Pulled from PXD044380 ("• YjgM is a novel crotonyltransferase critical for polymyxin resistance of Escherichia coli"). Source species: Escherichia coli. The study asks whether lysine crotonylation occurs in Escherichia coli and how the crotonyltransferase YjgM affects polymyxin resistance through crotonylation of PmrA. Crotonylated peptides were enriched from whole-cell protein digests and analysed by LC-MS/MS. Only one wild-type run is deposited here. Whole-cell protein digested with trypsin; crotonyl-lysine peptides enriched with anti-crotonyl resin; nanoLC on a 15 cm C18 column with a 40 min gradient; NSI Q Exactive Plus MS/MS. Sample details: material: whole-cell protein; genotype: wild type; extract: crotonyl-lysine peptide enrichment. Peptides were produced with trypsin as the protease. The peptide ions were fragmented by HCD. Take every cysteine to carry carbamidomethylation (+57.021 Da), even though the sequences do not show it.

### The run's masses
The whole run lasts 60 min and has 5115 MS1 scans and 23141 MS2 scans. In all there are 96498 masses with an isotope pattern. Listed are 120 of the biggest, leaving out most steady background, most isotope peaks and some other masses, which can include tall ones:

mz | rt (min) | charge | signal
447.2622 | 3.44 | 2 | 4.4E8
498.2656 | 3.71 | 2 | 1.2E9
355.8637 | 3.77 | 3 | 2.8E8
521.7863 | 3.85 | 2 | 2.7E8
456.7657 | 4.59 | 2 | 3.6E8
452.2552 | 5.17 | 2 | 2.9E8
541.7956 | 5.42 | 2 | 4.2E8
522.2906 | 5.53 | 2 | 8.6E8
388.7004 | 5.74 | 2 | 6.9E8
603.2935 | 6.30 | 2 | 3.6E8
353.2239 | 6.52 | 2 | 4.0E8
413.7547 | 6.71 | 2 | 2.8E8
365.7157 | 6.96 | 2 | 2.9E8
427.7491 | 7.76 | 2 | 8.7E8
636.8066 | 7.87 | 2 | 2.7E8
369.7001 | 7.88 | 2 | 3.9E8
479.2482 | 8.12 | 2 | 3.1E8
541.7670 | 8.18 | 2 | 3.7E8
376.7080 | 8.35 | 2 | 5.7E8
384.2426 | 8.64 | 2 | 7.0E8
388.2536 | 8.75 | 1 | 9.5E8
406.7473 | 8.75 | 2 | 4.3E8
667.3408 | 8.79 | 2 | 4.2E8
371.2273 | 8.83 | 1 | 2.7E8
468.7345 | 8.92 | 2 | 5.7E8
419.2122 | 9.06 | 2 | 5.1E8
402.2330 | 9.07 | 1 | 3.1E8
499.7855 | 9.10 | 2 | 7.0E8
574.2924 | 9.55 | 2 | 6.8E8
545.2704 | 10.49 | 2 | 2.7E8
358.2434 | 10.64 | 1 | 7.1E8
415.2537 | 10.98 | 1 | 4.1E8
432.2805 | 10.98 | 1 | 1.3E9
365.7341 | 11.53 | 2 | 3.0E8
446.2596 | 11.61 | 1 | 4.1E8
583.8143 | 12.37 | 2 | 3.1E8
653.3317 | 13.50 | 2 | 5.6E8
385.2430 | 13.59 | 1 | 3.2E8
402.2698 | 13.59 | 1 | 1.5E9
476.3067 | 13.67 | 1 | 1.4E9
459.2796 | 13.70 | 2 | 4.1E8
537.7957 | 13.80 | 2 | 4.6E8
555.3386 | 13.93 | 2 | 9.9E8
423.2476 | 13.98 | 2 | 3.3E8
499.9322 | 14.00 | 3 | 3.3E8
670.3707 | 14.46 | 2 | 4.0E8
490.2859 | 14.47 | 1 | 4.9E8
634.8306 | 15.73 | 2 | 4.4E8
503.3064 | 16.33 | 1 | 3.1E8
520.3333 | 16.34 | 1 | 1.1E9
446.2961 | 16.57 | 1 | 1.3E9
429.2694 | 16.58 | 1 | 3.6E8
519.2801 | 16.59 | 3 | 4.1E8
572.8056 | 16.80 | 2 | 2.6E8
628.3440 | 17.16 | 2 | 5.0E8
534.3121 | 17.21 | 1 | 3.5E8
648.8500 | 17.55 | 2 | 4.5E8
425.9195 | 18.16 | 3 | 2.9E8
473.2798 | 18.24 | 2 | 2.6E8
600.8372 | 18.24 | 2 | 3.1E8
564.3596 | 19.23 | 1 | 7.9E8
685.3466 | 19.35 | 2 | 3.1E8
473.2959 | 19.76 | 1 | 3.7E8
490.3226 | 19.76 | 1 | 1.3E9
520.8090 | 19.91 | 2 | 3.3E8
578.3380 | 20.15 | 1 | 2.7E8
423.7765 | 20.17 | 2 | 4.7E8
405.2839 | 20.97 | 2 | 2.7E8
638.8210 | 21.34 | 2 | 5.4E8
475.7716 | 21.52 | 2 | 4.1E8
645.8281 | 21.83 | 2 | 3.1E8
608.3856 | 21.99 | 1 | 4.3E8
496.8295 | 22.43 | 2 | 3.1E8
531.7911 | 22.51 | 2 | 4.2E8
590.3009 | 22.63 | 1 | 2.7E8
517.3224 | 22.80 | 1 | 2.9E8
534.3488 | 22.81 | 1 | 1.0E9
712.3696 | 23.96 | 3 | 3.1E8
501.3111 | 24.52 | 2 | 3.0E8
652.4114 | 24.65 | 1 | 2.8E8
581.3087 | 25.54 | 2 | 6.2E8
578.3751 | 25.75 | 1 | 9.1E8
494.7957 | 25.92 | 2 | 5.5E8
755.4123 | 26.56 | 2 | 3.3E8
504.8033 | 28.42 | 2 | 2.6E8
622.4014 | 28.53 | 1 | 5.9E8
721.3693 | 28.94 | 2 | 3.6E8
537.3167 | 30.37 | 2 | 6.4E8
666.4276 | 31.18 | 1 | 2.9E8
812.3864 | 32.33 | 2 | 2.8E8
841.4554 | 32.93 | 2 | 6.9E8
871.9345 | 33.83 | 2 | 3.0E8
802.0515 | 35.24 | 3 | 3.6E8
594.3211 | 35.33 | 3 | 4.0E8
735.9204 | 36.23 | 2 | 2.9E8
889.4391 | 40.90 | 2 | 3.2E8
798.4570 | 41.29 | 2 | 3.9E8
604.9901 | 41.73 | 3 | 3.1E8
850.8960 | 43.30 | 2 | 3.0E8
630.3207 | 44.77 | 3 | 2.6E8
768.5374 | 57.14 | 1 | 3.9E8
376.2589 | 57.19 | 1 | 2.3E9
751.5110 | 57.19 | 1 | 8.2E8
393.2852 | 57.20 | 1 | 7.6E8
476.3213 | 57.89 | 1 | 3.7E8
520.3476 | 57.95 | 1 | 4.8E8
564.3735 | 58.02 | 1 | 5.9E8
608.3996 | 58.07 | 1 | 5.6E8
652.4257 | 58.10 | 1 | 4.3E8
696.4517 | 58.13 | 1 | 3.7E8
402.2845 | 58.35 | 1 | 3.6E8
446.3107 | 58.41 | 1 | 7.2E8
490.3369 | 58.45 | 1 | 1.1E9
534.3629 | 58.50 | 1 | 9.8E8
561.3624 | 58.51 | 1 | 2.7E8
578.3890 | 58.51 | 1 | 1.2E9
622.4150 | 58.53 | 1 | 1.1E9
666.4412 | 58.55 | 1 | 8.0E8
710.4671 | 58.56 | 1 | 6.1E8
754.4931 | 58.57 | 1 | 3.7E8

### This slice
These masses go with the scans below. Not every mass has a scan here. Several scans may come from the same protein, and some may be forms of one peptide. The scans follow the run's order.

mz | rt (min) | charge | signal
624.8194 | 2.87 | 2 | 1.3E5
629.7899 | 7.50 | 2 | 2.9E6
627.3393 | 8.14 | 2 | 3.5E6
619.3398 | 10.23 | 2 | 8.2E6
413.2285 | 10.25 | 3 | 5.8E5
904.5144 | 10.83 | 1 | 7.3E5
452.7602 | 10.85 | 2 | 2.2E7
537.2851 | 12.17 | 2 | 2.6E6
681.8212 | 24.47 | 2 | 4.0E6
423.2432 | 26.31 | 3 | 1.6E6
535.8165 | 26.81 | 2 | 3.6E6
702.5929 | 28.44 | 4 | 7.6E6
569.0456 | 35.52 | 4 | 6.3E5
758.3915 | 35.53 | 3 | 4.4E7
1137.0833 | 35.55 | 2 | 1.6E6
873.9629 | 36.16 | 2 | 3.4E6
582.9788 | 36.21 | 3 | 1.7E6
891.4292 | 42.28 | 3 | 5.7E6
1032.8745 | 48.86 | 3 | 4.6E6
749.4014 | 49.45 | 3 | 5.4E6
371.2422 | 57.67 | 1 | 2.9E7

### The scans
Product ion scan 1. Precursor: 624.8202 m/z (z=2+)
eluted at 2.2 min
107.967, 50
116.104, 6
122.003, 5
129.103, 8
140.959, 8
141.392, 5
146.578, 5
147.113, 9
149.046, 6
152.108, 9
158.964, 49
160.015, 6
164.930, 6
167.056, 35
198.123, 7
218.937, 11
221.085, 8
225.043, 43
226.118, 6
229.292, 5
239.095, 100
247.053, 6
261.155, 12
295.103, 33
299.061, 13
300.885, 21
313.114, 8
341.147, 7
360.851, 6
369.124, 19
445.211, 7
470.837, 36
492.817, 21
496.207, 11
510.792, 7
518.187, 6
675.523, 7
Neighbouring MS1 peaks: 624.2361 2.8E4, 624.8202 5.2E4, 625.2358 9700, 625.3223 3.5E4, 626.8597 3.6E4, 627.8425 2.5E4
Hits: no confident match

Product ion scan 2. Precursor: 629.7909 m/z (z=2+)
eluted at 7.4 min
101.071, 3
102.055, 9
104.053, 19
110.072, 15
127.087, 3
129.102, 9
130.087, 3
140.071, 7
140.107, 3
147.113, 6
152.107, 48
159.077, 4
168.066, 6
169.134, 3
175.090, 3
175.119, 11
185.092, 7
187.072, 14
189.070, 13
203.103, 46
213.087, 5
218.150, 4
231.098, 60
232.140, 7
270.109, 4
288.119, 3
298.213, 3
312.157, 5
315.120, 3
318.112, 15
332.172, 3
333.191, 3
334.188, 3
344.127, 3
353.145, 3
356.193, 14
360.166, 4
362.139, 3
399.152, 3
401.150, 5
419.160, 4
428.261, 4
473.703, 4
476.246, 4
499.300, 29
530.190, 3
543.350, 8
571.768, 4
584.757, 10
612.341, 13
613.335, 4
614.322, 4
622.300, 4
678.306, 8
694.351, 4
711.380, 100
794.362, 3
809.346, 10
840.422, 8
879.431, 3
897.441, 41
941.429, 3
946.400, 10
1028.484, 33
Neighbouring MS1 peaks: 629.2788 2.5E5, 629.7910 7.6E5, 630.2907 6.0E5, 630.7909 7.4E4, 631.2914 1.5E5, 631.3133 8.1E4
Hits: {"TEMGEPDAK[+68.0262]GR": "firm"}
From: Glutamate synthase [NADPH] small chain (gltD, P09832)
Fragment assignments: 711.380 is y6 | 231.098 is b2 | 203.103 is a2 | 897.441 is y8 | 1028.484 is y9 | 499.300 is y4 | 104.053 is M immonium | 318.112 is int. EMG | 187.072 is int. GE | 356.193 is y6(2+) | 189.070 is int. MG | 175.119 is y1 | 102.055 is E immonium | 840.422 is y7 | 232.140 is y2 | 213.087 is b2-H2O | 401.150 is b4-H2O | 694.351 is y6-NH3 | 428.261 is y3 | 159.077 is int. GE-CO | 419.160 is b4 | 614.322 is y5 | 362.139 is b3 | 879.431 is y8-H2O | 399.152 is int. GEPD | 530.190 is b5-H2O | 344.127 is b3-H2O

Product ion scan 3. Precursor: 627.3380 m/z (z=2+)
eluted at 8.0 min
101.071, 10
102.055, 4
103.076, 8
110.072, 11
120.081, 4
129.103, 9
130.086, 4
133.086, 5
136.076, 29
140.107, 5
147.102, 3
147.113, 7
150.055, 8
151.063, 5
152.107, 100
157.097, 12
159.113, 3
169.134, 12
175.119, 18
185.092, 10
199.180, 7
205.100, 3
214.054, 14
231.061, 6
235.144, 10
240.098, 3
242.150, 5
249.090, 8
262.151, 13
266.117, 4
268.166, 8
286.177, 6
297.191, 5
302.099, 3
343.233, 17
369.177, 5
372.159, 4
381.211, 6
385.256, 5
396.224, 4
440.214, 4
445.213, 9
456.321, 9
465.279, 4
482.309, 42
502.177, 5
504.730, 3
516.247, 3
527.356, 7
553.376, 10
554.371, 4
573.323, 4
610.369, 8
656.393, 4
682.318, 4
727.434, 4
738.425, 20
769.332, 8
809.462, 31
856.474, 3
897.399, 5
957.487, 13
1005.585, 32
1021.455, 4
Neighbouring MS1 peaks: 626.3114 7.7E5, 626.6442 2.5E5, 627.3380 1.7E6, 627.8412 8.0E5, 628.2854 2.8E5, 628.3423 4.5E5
Hits: {"TM[+15.9949]K[+68.0262]AQQPPIR": "firm"}
From: Phenylalanine--tRNA ligase alpha subunit (pheS, P08312)
Fragment assignments: 482.309 is y4 | 1005.585 is y8 | 809.462 is y7 | 738.425 is y6 | 175.119 is y1 | 101.071 is Q immonium | 185.092 is b2-CH4SO | 445.213 is b3 | 610.369 is y5 | 249.090 is b2 | 381.211 is b3-CH4SO | 385.256 is y3 | 465.279 is y4-NH3 | 396.224 is int. K[+68.0262]AQ | 516.247 is b4

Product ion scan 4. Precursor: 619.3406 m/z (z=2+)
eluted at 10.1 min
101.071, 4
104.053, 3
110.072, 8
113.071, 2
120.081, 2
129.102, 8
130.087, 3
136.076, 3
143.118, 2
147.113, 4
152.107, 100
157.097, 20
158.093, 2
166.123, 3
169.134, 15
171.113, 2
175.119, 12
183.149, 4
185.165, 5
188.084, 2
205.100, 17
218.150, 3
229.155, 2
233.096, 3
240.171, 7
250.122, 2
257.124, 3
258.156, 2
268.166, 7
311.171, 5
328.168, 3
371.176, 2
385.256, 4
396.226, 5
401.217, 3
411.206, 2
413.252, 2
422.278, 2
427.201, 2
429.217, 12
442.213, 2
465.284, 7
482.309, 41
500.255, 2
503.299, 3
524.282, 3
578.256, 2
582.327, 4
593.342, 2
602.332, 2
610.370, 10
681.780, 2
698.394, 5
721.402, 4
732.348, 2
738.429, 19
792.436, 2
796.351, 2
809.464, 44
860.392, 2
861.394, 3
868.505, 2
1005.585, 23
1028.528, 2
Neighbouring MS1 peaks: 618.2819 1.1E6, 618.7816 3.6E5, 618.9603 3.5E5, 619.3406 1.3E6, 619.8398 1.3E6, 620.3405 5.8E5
Compared with scan 3, this peptide measures about 15.99 Da lighter. Shared peaks include that scan's y1, y3, y4, y5, y6, y7 and y8. Shifted by that mass: scan 3's b2 to 233.096, b3 to 429.217, b4 to 500.255.
Hits: {"TMK[+68.0262]AQQPPIR": "firm"}
From: Phenylalanine--tRNA ligase alpha subunit (pheS, P08312)
Fragment assignments: 809.464 is y7 | 482.309 is y4 | 1005.585 is y8 | 738.429 is y6 | 205.100 is a2 | 175.119 is y1 | 429.217 is b3 | 610.370 is y5 | 240.171 is int. K[+68.0262]A-CO | 268.166 is int. K[+68.0262]A | 465.284 is y4-NH3 | 396.226 is int. K[+68.0262]AQ | 721.402 is y6-NH3 | 385.256 is y3 | 101.071 is Q immonium | 328.168 is int. MK[+68.0262] | 233.096 is b2 | 104.053 is M immonium | 257.124 is int. QQ | 503.299 is y8(2+) | 524.282 is int. K[+68.0262]AQQ | 593.342 is y5-NH3 | 411.206 is b3-H2O | 792.436 is y7-NH3 | 500.255 is b4 | 158.093 is y1-NH3

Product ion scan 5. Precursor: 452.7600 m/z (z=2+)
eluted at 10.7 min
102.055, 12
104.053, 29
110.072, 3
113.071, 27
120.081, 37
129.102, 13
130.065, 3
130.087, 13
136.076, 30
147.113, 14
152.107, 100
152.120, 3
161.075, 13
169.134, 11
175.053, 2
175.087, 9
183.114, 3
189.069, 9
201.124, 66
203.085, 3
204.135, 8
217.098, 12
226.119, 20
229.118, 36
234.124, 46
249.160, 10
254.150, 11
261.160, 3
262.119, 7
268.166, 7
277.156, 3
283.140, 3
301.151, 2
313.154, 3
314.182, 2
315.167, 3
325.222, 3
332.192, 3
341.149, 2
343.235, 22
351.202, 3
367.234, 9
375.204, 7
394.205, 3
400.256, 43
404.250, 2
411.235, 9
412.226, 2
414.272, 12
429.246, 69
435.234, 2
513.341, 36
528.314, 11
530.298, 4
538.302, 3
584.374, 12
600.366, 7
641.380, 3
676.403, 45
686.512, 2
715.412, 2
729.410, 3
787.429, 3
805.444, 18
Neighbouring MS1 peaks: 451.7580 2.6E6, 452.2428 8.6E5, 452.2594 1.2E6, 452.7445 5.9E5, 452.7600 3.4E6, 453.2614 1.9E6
Hits: {"VEYLGK[+68.0262]K": "firm"}
From: Phenylalanine--tRNA ligase alpha subunit (pheS, P08312)
Fragment assignments: 201.124 is a2 | 676.403 is y5 | 400.256 is y3 | 229.118 is b2 | 513.341 is y4 | 136.076 is Y immonium | 343.235 is y2 | 805.444 is y6 | 147.113 is y1 | 129.102 is y1-H2O | 130.087 is y1-NH3 | 102.055 is E immonium | 367.234 is int. LGK[+68.0262] | 530.298 is int. YLGK[+68.0262] | 325.222 is y2-H2O | 787.429 is y6-H2O

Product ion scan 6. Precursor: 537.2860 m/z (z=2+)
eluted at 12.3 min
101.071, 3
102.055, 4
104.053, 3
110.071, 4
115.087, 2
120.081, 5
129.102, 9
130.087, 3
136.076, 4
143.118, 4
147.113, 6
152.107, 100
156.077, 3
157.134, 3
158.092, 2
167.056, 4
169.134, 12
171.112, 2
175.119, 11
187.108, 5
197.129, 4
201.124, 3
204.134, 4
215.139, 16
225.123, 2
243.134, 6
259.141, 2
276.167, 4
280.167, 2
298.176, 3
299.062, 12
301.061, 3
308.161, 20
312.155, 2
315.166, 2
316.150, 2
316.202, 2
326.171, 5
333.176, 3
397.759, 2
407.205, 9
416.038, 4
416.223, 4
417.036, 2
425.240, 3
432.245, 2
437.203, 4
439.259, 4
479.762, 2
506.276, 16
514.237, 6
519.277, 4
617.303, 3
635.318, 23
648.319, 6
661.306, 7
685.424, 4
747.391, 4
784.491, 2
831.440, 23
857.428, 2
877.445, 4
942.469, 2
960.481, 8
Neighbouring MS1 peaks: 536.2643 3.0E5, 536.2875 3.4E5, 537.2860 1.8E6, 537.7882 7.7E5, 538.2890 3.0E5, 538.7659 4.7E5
Hits: {"LEK[+68.0262]EVMTR": "firm"}
From: Glutamate synthase [NADPH] small chain (gltD, P09832)
Fragment assignments: 635.318 is y5 | 831.440 is y6 | 215.139 is a2 | 506.276 is y4 | 175.119 is y1 | 407.205 is y3 | 960.481 is y7 | 243.134 is b2 | 416.223 is y6(2+) | 276.167 is y2 | 102.055 is E immonium | 439.259 is b3 | 425.240 is int. K[+68.0262]EV | 617.303 is y5-H2O | 104.053 is M immonium | 225.123 is b2-H2O | 259.141 is y2-NH3 | 158.092 is y1-NH3 | 942.469 is y7-H2O

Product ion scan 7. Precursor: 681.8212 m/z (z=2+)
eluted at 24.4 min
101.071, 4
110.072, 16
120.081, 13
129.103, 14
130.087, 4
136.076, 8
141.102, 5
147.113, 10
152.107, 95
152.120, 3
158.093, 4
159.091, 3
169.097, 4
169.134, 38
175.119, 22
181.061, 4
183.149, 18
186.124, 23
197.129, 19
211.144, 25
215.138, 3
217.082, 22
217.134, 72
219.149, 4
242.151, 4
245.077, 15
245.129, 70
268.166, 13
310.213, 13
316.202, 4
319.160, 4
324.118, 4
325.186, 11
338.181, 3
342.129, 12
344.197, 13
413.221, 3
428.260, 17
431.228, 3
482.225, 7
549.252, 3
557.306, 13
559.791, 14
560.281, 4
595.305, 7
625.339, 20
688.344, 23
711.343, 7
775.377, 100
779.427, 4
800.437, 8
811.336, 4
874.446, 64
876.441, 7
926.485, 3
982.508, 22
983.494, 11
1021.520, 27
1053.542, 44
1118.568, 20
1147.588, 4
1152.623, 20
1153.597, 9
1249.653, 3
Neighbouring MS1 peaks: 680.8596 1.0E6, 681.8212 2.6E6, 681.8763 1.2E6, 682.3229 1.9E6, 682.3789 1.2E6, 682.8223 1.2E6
Hits: {"DEPFVSMEGK[+68.0262]R": "firm"}
From: Glutamate synthase [NADPH] small chain (gltD, P09832)
Fragment assignments: 775.377 is y6 | 874.446 is y7 | 1021.520 is y8 | 688.344 is y5 | 217.082 is a2 | 175.119 is y1 | 1118.568 is y9 | 428.260 is y3 | 245.077 is b2 | 559.791 is y9(2+) | 120.081 is F immonium | 344.197 is int. PFV | 557.306 is y4 | 342.129 is b3 | 324.118 is b3-H2O | 158.093 is y1-NH3 | 431.228 is int. PFVS

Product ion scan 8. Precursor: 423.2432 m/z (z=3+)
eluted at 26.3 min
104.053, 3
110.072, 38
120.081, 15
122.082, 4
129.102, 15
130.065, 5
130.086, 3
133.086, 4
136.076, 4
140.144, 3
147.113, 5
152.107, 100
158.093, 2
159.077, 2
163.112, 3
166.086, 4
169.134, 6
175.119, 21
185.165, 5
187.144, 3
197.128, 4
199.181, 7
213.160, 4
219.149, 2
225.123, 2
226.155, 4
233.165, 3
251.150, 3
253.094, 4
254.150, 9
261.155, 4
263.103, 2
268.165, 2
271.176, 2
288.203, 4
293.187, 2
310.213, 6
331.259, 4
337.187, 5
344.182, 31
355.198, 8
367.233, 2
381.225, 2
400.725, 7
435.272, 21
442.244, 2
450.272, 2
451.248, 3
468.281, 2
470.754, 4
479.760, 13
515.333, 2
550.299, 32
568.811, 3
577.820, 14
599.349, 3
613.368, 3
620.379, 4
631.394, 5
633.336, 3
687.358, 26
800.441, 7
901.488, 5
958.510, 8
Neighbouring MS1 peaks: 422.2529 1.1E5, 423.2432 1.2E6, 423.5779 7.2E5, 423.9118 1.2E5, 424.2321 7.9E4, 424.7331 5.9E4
Hits: {"LK[+68.0262]GTLHDFLR": "good"}
From: Phenylalanine--tRNA ligase alpha subunit (pheS, P08312)
Fragment assignments: 110.072 is H immonium | 550.299 is y4 | 344.182 is y5(2+) | 687.358 is y5 | 175.119 is y1 | 435.272 is y3 | 120.081 is F immonium | 577.820 is y9(2+) | 479.760 is y8(2+) | 254.150 is int. K[+68.0262]G | 355.198 is int. K[+68.0262]GT | 958.510 is y8 | 800.441 is y6 | 400.725 is y6(2+) | 310.213 is b2 | 901.488 is y7 | 337.187 is int. K[+68.0262]GT-H2O | 253.094 is int. HD | 470.754 is y8-H2O(2+) | 288.203 is y2 | 226.155 is int. K[+68.0262]G-CO | 251.150 is int. LH | 568.811 is y9-H2O(2+) | 451.248 is y7(2+) | 468.281 is b4 | 158.093 is y1-NH3 | 442.244 is y7-H2O(2+) | 450.272 is b4-H2O | 159.077 is int. GT | 293.187 is b2-NH3 | 263.103 is int. DF | 271.176 is y2-NH3 | 367.233 is b3

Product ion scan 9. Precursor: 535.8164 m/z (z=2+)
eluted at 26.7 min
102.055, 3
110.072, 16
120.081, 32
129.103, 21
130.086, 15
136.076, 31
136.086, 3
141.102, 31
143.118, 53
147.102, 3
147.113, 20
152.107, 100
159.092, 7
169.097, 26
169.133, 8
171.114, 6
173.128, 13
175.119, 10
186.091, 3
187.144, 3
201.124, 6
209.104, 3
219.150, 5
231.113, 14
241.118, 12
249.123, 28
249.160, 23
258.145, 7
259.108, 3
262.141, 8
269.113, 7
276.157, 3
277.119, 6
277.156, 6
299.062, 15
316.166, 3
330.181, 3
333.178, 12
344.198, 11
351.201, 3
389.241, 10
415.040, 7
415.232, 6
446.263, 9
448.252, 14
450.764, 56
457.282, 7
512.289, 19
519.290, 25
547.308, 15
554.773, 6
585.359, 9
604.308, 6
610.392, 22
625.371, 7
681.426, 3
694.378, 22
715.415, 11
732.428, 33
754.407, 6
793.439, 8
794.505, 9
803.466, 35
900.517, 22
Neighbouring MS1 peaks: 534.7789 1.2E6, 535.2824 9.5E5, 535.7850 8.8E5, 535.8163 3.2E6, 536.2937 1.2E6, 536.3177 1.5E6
Hits: {"GIPAFK[+68.0262]LEK": "good"}
From: Glutamate synthase [NADPH] small chain (gltD, P09832)
Fragment assignments: 450.764 is y7(2+) | 143.118 is a2 | 803.466 is y6 | 732.428 is y5 | 120.081 is F immonium | 900.517 is y7 | 129.103 is y1-H2O | 147.113 is y1 | 512.289 is int. PAFK[+68.0262] | 130.086 is y1-NH3 | 389.241 is y3 | 585.359 is y4 | 258.145 is y2-H2O | 457.282 is int. FK[+68.0262]L | 625.371 is int. PAFK[+68.0262]L | 171.114 is b2 | 415.232 is int. AFK[+68.0262] | 276.157 is y2 | 102.055 is E immonium | 316.166 is int. PAF

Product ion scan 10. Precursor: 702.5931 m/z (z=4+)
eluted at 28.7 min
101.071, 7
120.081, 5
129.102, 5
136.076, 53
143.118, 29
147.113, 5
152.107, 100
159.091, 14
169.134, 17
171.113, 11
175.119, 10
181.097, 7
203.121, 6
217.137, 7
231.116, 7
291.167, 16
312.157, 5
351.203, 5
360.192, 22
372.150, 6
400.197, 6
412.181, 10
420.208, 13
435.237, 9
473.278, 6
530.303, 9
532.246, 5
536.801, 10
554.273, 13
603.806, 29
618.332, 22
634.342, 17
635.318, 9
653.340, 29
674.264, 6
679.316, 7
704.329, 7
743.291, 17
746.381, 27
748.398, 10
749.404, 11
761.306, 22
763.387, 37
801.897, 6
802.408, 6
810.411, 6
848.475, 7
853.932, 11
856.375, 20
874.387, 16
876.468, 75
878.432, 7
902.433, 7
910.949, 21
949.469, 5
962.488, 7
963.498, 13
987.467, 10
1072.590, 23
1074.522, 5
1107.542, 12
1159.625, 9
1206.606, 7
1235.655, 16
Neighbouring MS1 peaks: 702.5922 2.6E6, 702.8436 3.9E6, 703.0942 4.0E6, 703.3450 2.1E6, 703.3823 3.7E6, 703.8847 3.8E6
Hits: unassigned

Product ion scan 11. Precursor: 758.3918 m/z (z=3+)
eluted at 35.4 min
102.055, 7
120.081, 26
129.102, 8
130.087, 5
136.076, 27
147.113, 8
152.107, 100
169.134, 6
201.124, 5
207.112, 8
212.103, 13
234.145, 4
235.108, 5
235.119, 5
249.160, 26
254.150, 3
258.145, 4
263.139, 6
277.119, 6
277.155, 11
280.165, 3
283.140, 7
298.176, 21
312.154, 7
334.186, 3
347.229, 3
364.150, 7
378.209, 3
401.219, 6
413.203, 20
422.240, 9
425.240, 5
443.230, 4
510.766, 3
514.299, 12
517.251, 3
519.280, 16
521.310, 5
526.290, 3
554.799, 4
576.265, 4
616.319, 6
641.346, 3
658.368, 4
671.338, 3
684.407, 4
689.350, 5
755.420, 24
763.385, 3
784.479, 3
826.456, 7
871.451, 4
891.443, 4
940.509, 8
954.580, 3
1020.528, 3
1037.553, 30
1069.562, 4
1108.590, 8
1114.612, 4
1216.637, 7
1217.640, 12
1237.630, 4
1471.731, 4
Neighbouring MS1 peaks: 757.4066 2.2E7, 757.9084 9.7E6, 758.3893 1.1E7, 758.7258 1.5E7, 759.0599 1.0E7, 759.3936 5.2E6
Hits: {"IYTK[+68.0262]DISFEAPNAPHVFQK": "firm"}
From: Protein-export protein SecB (secB, P0AG88)
Fragment assignments: 1037.553 is y9 | 136.076 is Y immonium | 120.081 is F immonium | 249.160 is a2 | 755.420 is y6 | 298.176 is int. TK[+68.0262] | 413.203 is int. TK[+68.0262]D | 519.280 is y9(2+) | 212.103 is int. PN | 277.155 is b2 | 422.240 is y3 | 147.113 is y1 | 940.509 is y8 | 207.112 is int. SF-CO | 1108.590 is y10 | 129.102 is y1-H2O | 283.140 is int. APN | 312.154 is int. K[+68.0262]D | 102.055 is E immonium | 364.150 is int. SFE | 826.456 is y7 | 616.319 is int. PNAPHV | 277.119 is int. FE | 689.350 is b5 | 425.240 is int. K[+68.0262]DI | 521.310 is y4 | 235.119 is int. PH | 235.108 is int. SF | 130.087 is y1-NH3 | 201.124 is int. IS | 871.451 is b7-H2O | 576.265 is int. YTK[+68.0262]D | 258.145 is y2-NH3 | 658.368 is y5 | 1237.630 is y11 | 554.799 is y10(2+) | 1471.731 is y13 | 517.251 is int. PNAPH | 641.346 is y5-NH3 | 671.338 is b5-H2O | 1020.528 is y9-NH3 | 280.165 is int. TK[+68.0262]-H2O | 334.186 is int. PHV | 526.290 is int. TK[+68.0262]DI | 510.766 is y9-NH3(2+)

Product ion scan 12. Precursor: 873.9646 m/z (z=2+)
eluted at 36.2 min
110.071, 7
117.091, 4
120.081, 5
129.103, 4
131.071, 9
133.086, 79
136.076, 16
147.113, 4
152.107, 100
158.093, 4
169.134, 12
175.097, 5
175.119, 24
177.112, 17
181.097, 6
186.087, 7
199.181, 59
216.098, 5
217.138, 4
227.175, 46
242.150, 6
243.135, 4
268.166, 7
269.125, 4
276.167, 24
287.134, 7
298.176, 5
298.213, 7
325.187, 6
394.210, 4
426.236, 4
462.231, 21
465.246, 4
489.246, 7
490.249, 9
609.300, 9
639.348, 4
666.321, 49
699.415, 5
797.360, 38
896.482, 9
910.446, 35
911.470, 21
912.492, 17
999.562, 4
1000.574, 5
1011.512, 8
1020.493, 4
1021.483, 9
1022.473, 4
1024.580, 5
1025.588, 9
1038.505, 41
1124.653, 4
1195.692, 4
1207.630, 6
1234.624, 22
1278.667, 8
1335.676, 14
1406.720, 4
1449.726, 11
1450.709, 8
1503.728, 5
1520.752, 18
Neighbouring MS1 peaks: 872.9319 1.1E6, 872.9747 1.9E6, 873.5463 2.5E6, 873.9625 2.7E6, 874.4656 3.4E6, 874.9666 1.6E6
Hits: {"LIANTK[+68.0262]QLMGFGETR": "good"}
From: Glutamate synthase [NADPH] small chain (gltD, P09832)
Fragment assignments: 199.181 is a2 | 666.321 is y6 | 227.175 is b2 | 1038.505 is y9 | 797.360 is y7 | 910.446 is y8 | 276.167 is y2 | 175.119 is y1 | 1234.624 is y10 | 462.231 is y4 | 1520.752 is y13 | 1335.676 is y11 | 1449.726 is y12 | 609.300 is y5 | 1021.483 is y9-NH3 | 298.213 is b3 | 287.134 is int. ANT | 186.087 is int. AN | 242.150 is int. QL | 325.187 is int. K[+68.0262]Q | 1503.728 is y13-NH3 | 120.081 is F immonium | 216.098 is int. NT | 298.176 is int. TK[+68.0262] | 158.093 is y1-NH3 | 1020.493 is y9-H2O | 269.125 is int. ANT-H2O | 426.236 is int. TK[+68.0262]Q

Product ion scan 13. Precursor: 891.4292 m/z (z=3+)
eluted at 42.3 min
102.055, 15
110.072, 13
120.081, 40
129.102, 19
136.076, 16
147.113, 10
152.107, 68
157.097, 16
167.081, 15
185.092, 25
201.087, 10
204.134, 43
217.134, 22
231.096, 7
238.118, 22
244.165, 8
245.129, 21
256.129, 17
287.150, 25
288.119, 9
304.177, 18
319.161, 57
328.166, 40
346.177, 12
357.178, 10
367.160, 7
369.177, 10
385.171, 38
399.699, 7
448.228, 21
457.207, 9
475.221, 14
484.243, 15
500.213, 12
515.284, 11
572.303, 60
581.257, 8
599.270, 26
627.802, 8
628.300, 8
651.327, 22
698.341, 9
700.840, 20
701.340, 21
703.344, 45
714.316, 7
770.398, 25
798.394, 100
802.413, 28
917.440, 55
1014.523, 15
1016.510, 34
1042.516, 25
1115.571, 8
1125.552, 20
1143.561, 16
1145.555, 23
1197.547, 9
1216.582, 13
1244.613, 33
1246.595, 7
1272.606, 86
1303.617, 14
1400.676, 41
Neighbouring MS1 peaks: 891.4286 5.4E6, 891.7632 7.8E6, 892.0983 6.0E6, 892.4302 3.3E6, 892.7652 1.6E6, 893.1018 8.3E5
Hits: {"FRPSYFPFTEPSAEVDVMGK[+68.0262]N[+0.9840]GK": "tentative"}
From: Phenylalanine--tRNA ligase alpha subunit (pheS, P08312), if the peptide is right
Fragment assignments: 798.394 is b6 | 1272.606 is b10 | 572.303 is y5 | 319.161 is y3 | 917.440 is y8 | 703.344 is y6 | 204.134 is y2 | 1400.676 is y13 | 328.166 is int. PFT-H2O | 120.081 is F immonium | 385.171 is int. EPSA | 1016.510 is y9 | 1244.613 is a10 | 802.413 is y7 | 599.270 is int. PSAEVD | 1042.516 is b8 | 770.398 is a6 | 185.092 is int. PS | 287.150 is b2-NH3 | 1145.555 is y10 | 238.118 is int. PSA-H2O | 217.134 is int. FP-CO | 651.327 is b5 | 245.129 is int. FP | 448.228 is b7(2+) | 701.340 is y13(2+)+i | 700.840 is y13(2+) | 1125.552 is b9-H2O | 129.102 is y1-H2O | 304.177 is b2 | 256.129 is int. PSA | 157.097 is int. PS-CO | 1143.561 is b9 | 136.076 is Y immonium | 102.055 is E immonium | 1014.523 is a8 | 484.243 is int. PSAEV | 167.081 is int. PS-H2O | 1303.617 is y12 | 475.221 is int. PFTE | 1216.582 is y11 | 346.177 is int. PFT | 515.284 is y4 | 369.177 is int. GK[+68.0262]N[+0.9840] | 201.087 is int. AE | 147.113 is y1 | 288.119 is int. SAE | 628.300 is b10-H2O(2+)+i | 1115.571 is a9 | 627.802 is b10-H2O(2+) | 399.699 is b6(2+) | 231.096 is int. TE

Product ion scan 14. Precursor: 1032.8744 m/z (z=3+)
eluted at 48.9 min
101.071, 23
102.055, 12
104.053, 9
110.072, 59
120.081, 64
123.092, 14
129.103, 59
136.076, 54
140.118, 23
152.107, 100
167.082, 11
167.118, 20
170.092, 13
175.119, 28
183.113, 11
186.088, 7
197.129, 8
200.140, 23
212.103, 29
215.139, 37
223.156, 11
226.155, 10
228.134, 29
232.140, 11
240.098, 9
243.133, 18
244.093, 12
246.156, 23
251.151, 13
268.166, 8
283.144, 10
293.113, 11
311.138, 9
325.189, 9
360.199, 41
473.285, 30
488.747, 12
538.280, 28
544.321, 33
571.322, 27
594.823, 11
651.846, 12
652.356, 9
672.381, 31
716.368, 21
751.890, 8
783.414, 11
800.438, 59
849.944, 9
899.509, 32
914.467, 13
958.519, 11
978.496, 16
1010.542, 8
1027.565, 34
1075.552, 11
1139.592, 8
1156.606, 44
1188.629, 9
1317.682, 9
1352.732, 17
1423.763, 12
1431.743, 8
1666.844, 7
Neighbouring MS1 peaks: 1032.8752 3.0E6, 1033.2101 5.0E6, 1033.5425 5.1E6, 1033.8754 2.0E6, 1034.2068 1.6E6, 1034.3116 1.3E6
Hits: {"ELPPEERPAAGAVINEAK[+68.0262]EQVQQALNAR": "firm"}
From: Phenylalanine--tRNA ligase alpha subunit (pheS, P08312)
Fragment assignments: 800.438 is y7 | 1156.606 is y10 | 360.199 is y3 | 215.139 is a2 | 1027.565 is y9 | 544.321 is y5 | 899.509 is y8 | 672.381 is y6 | 473.285 is y4 | 228.134 is int. GAV | 175.119 is y1 | 101.071 is Q immonium | 246.156 is y2 | 243.133 is b2 | 1352.732 is y11 | 1423.763 is y12 | 102.055 is a1 | 783.414 is y7-NH3 | 1317.682 is b13 | 1139.592 is y10-NH3 | 1010.542 is y9-NH3 | 1666.844 is y14

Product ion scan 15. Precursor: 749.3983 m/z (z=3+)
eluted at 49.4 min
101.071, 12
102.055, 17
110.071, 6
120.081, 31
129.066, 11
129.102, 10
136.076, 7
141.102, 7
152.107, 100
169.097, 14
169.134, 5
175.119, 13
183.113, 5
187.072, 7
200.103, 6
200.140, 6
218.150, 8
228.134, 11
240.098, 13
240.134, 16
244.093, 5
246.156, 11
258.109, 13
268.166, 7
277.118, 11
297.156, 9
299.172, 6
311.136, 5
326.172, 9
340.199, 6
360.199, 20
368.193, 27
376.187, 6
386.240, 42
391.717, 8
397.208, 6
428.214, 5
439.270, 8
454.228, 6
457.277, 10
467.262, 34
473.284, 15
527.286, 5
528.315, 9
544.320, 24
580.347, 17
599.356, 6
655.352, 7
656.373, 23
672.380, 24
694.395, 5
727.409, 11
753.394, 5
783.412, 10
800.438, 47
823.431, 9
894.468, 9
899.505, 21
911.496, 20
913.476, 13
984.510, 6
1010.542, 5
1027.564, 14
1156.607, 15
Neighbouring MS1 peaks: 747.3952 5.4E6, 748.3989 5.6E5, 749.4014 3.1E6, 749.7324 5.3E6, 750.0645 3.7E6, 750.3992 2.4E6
Against scan 14, this peptide measures about 850.43 Da lighter. The peaks in common include that scan's y3, y4, y5, y6, y7, y8, y9 and y10. Shifted by that mass: that scan's b13 to 467.262 (b6 here).
Hits: {"PAAGAVINEAK[+68.0262]EQVQQALNAR": "good"}
From: Phenylalanine--tRNA ligase alpha subunit (pheS, P08312)
Fragment assignments: 800.438 is y7 | 467.262 is b6 | 368.193 is b5 | 672.380 is y6 | 544.320 is y5 | 899.505 is y8 | 360.199 is y3 | 580.347 is b7 | 102.055 is E immonium | 240.134 is b3 | 473.284 is y4 | 1156.607 is y10 | 169.097 is b2 | 1027.564 is y9 | 175.119 is y1 | 258.109 is int. EQ | 240.098 is int. EQ-H2O | 101.071 is Q immonium | 228.134 is int. IN | 246.156 is y2 | 129.066 is int. AG | 783.412 is y7-NH3 | 823.431 is b9 | 894.468 is b10 | 297.156 is b4 | 326.172 is int. K[+68.0262]E | 268.166 is int. AK[+68.0262] | 141.102 is a2 | 655.352 is y6-NH3 | 200.103 is int. QA | 454.228 is int. K[+68.0262]EQ | 340.199 is a5 | 200.140 is int. IN-CO | 299.172 is int. ALN | 397.208 is int. EAK[+68.0262] | 1010.542 is y9-NH3 | 694.395 is b8 | 244.093 is int. NE | 428.214 is int. INEA

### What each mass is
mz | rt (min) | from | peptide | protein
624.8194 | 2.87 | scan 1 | no label | -
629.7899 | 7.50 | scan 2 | TEMGEPDAK[+68.0262]GR | gltD
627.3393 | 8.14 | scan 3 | TM[+15.9949]K[+68.0262]AQQPPIR | pheS
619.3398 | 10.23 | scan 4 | TMK[+68.0262]AQQPPIR | pheS
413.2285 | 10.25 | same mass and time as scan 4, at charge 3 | TMK[+68.0262]AQQPPIR | pheS
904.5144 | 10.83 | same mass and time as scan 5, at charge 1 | VEYLGK[+68.0262]K | pheS
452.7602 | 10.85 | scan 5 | VEYLGK[+68.0262]K | pheS
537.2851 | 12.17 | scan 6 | LEK[+68.0262]EVMTR | gltD
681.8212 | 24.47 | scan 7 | DEPFVSMEGK[+68.0262]R | gltD
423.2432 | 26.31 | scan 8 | LK[+68.0262]GTLHDFLR | pheS
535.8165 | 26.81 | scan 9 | GIPAFK[+68.0262]LEK | gltD
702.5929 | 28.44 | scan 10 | no label | -
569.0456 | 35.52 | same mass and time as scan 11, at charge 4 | IYTK[+68.0262]DISFEAPNAPHVFQK | secB
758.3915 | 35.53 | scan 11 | IYTK[+68.0262]DISFEAPNAPHVFQK | secB
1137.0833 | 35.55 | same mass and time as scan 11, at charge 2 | IYTK[+68.0262]DISFEAPNAPHVFQK | secB
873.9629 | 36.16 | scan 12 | LIANTK[+68.0262]QLMGFGETR | gltD
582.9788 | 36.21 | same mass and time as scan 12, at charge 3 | LIANTK[+68.0262]QLMGFGETR | gltD
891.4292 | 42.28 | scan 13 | FRPSYFPFTEPSAEVDVMGK[+68.0262]N[+0.9840]GK (only a guess) | pheS, if the peptide is right
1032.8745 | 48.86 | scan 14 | ELPPEERPAAGAVINEAK[+68.0262]EQVQQALNAR | pheS
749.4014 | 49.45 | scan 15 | PAAGAVINEAK[+68.0262]EQVQQALNAR | pheS
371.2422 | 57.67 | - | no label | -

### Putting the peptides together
- Scans 2, 6, 7, 9 and 12: 5 peptides of Glutamate synthase [NADPH] small chain (gltD, P09832). These scans cover residues 188-201, 264-289 and 367-377 of its 472 residues.
- Scans 3, 4, 5, 8, 14 and 15: 5 peptides of Phenylalanine--tRNA ligase alpha subunit (pheS, P08312). These scans cover residues 29-35, 47-74, 177-186 and 223-232 of its 327 residues. Scan 13 may belong here too.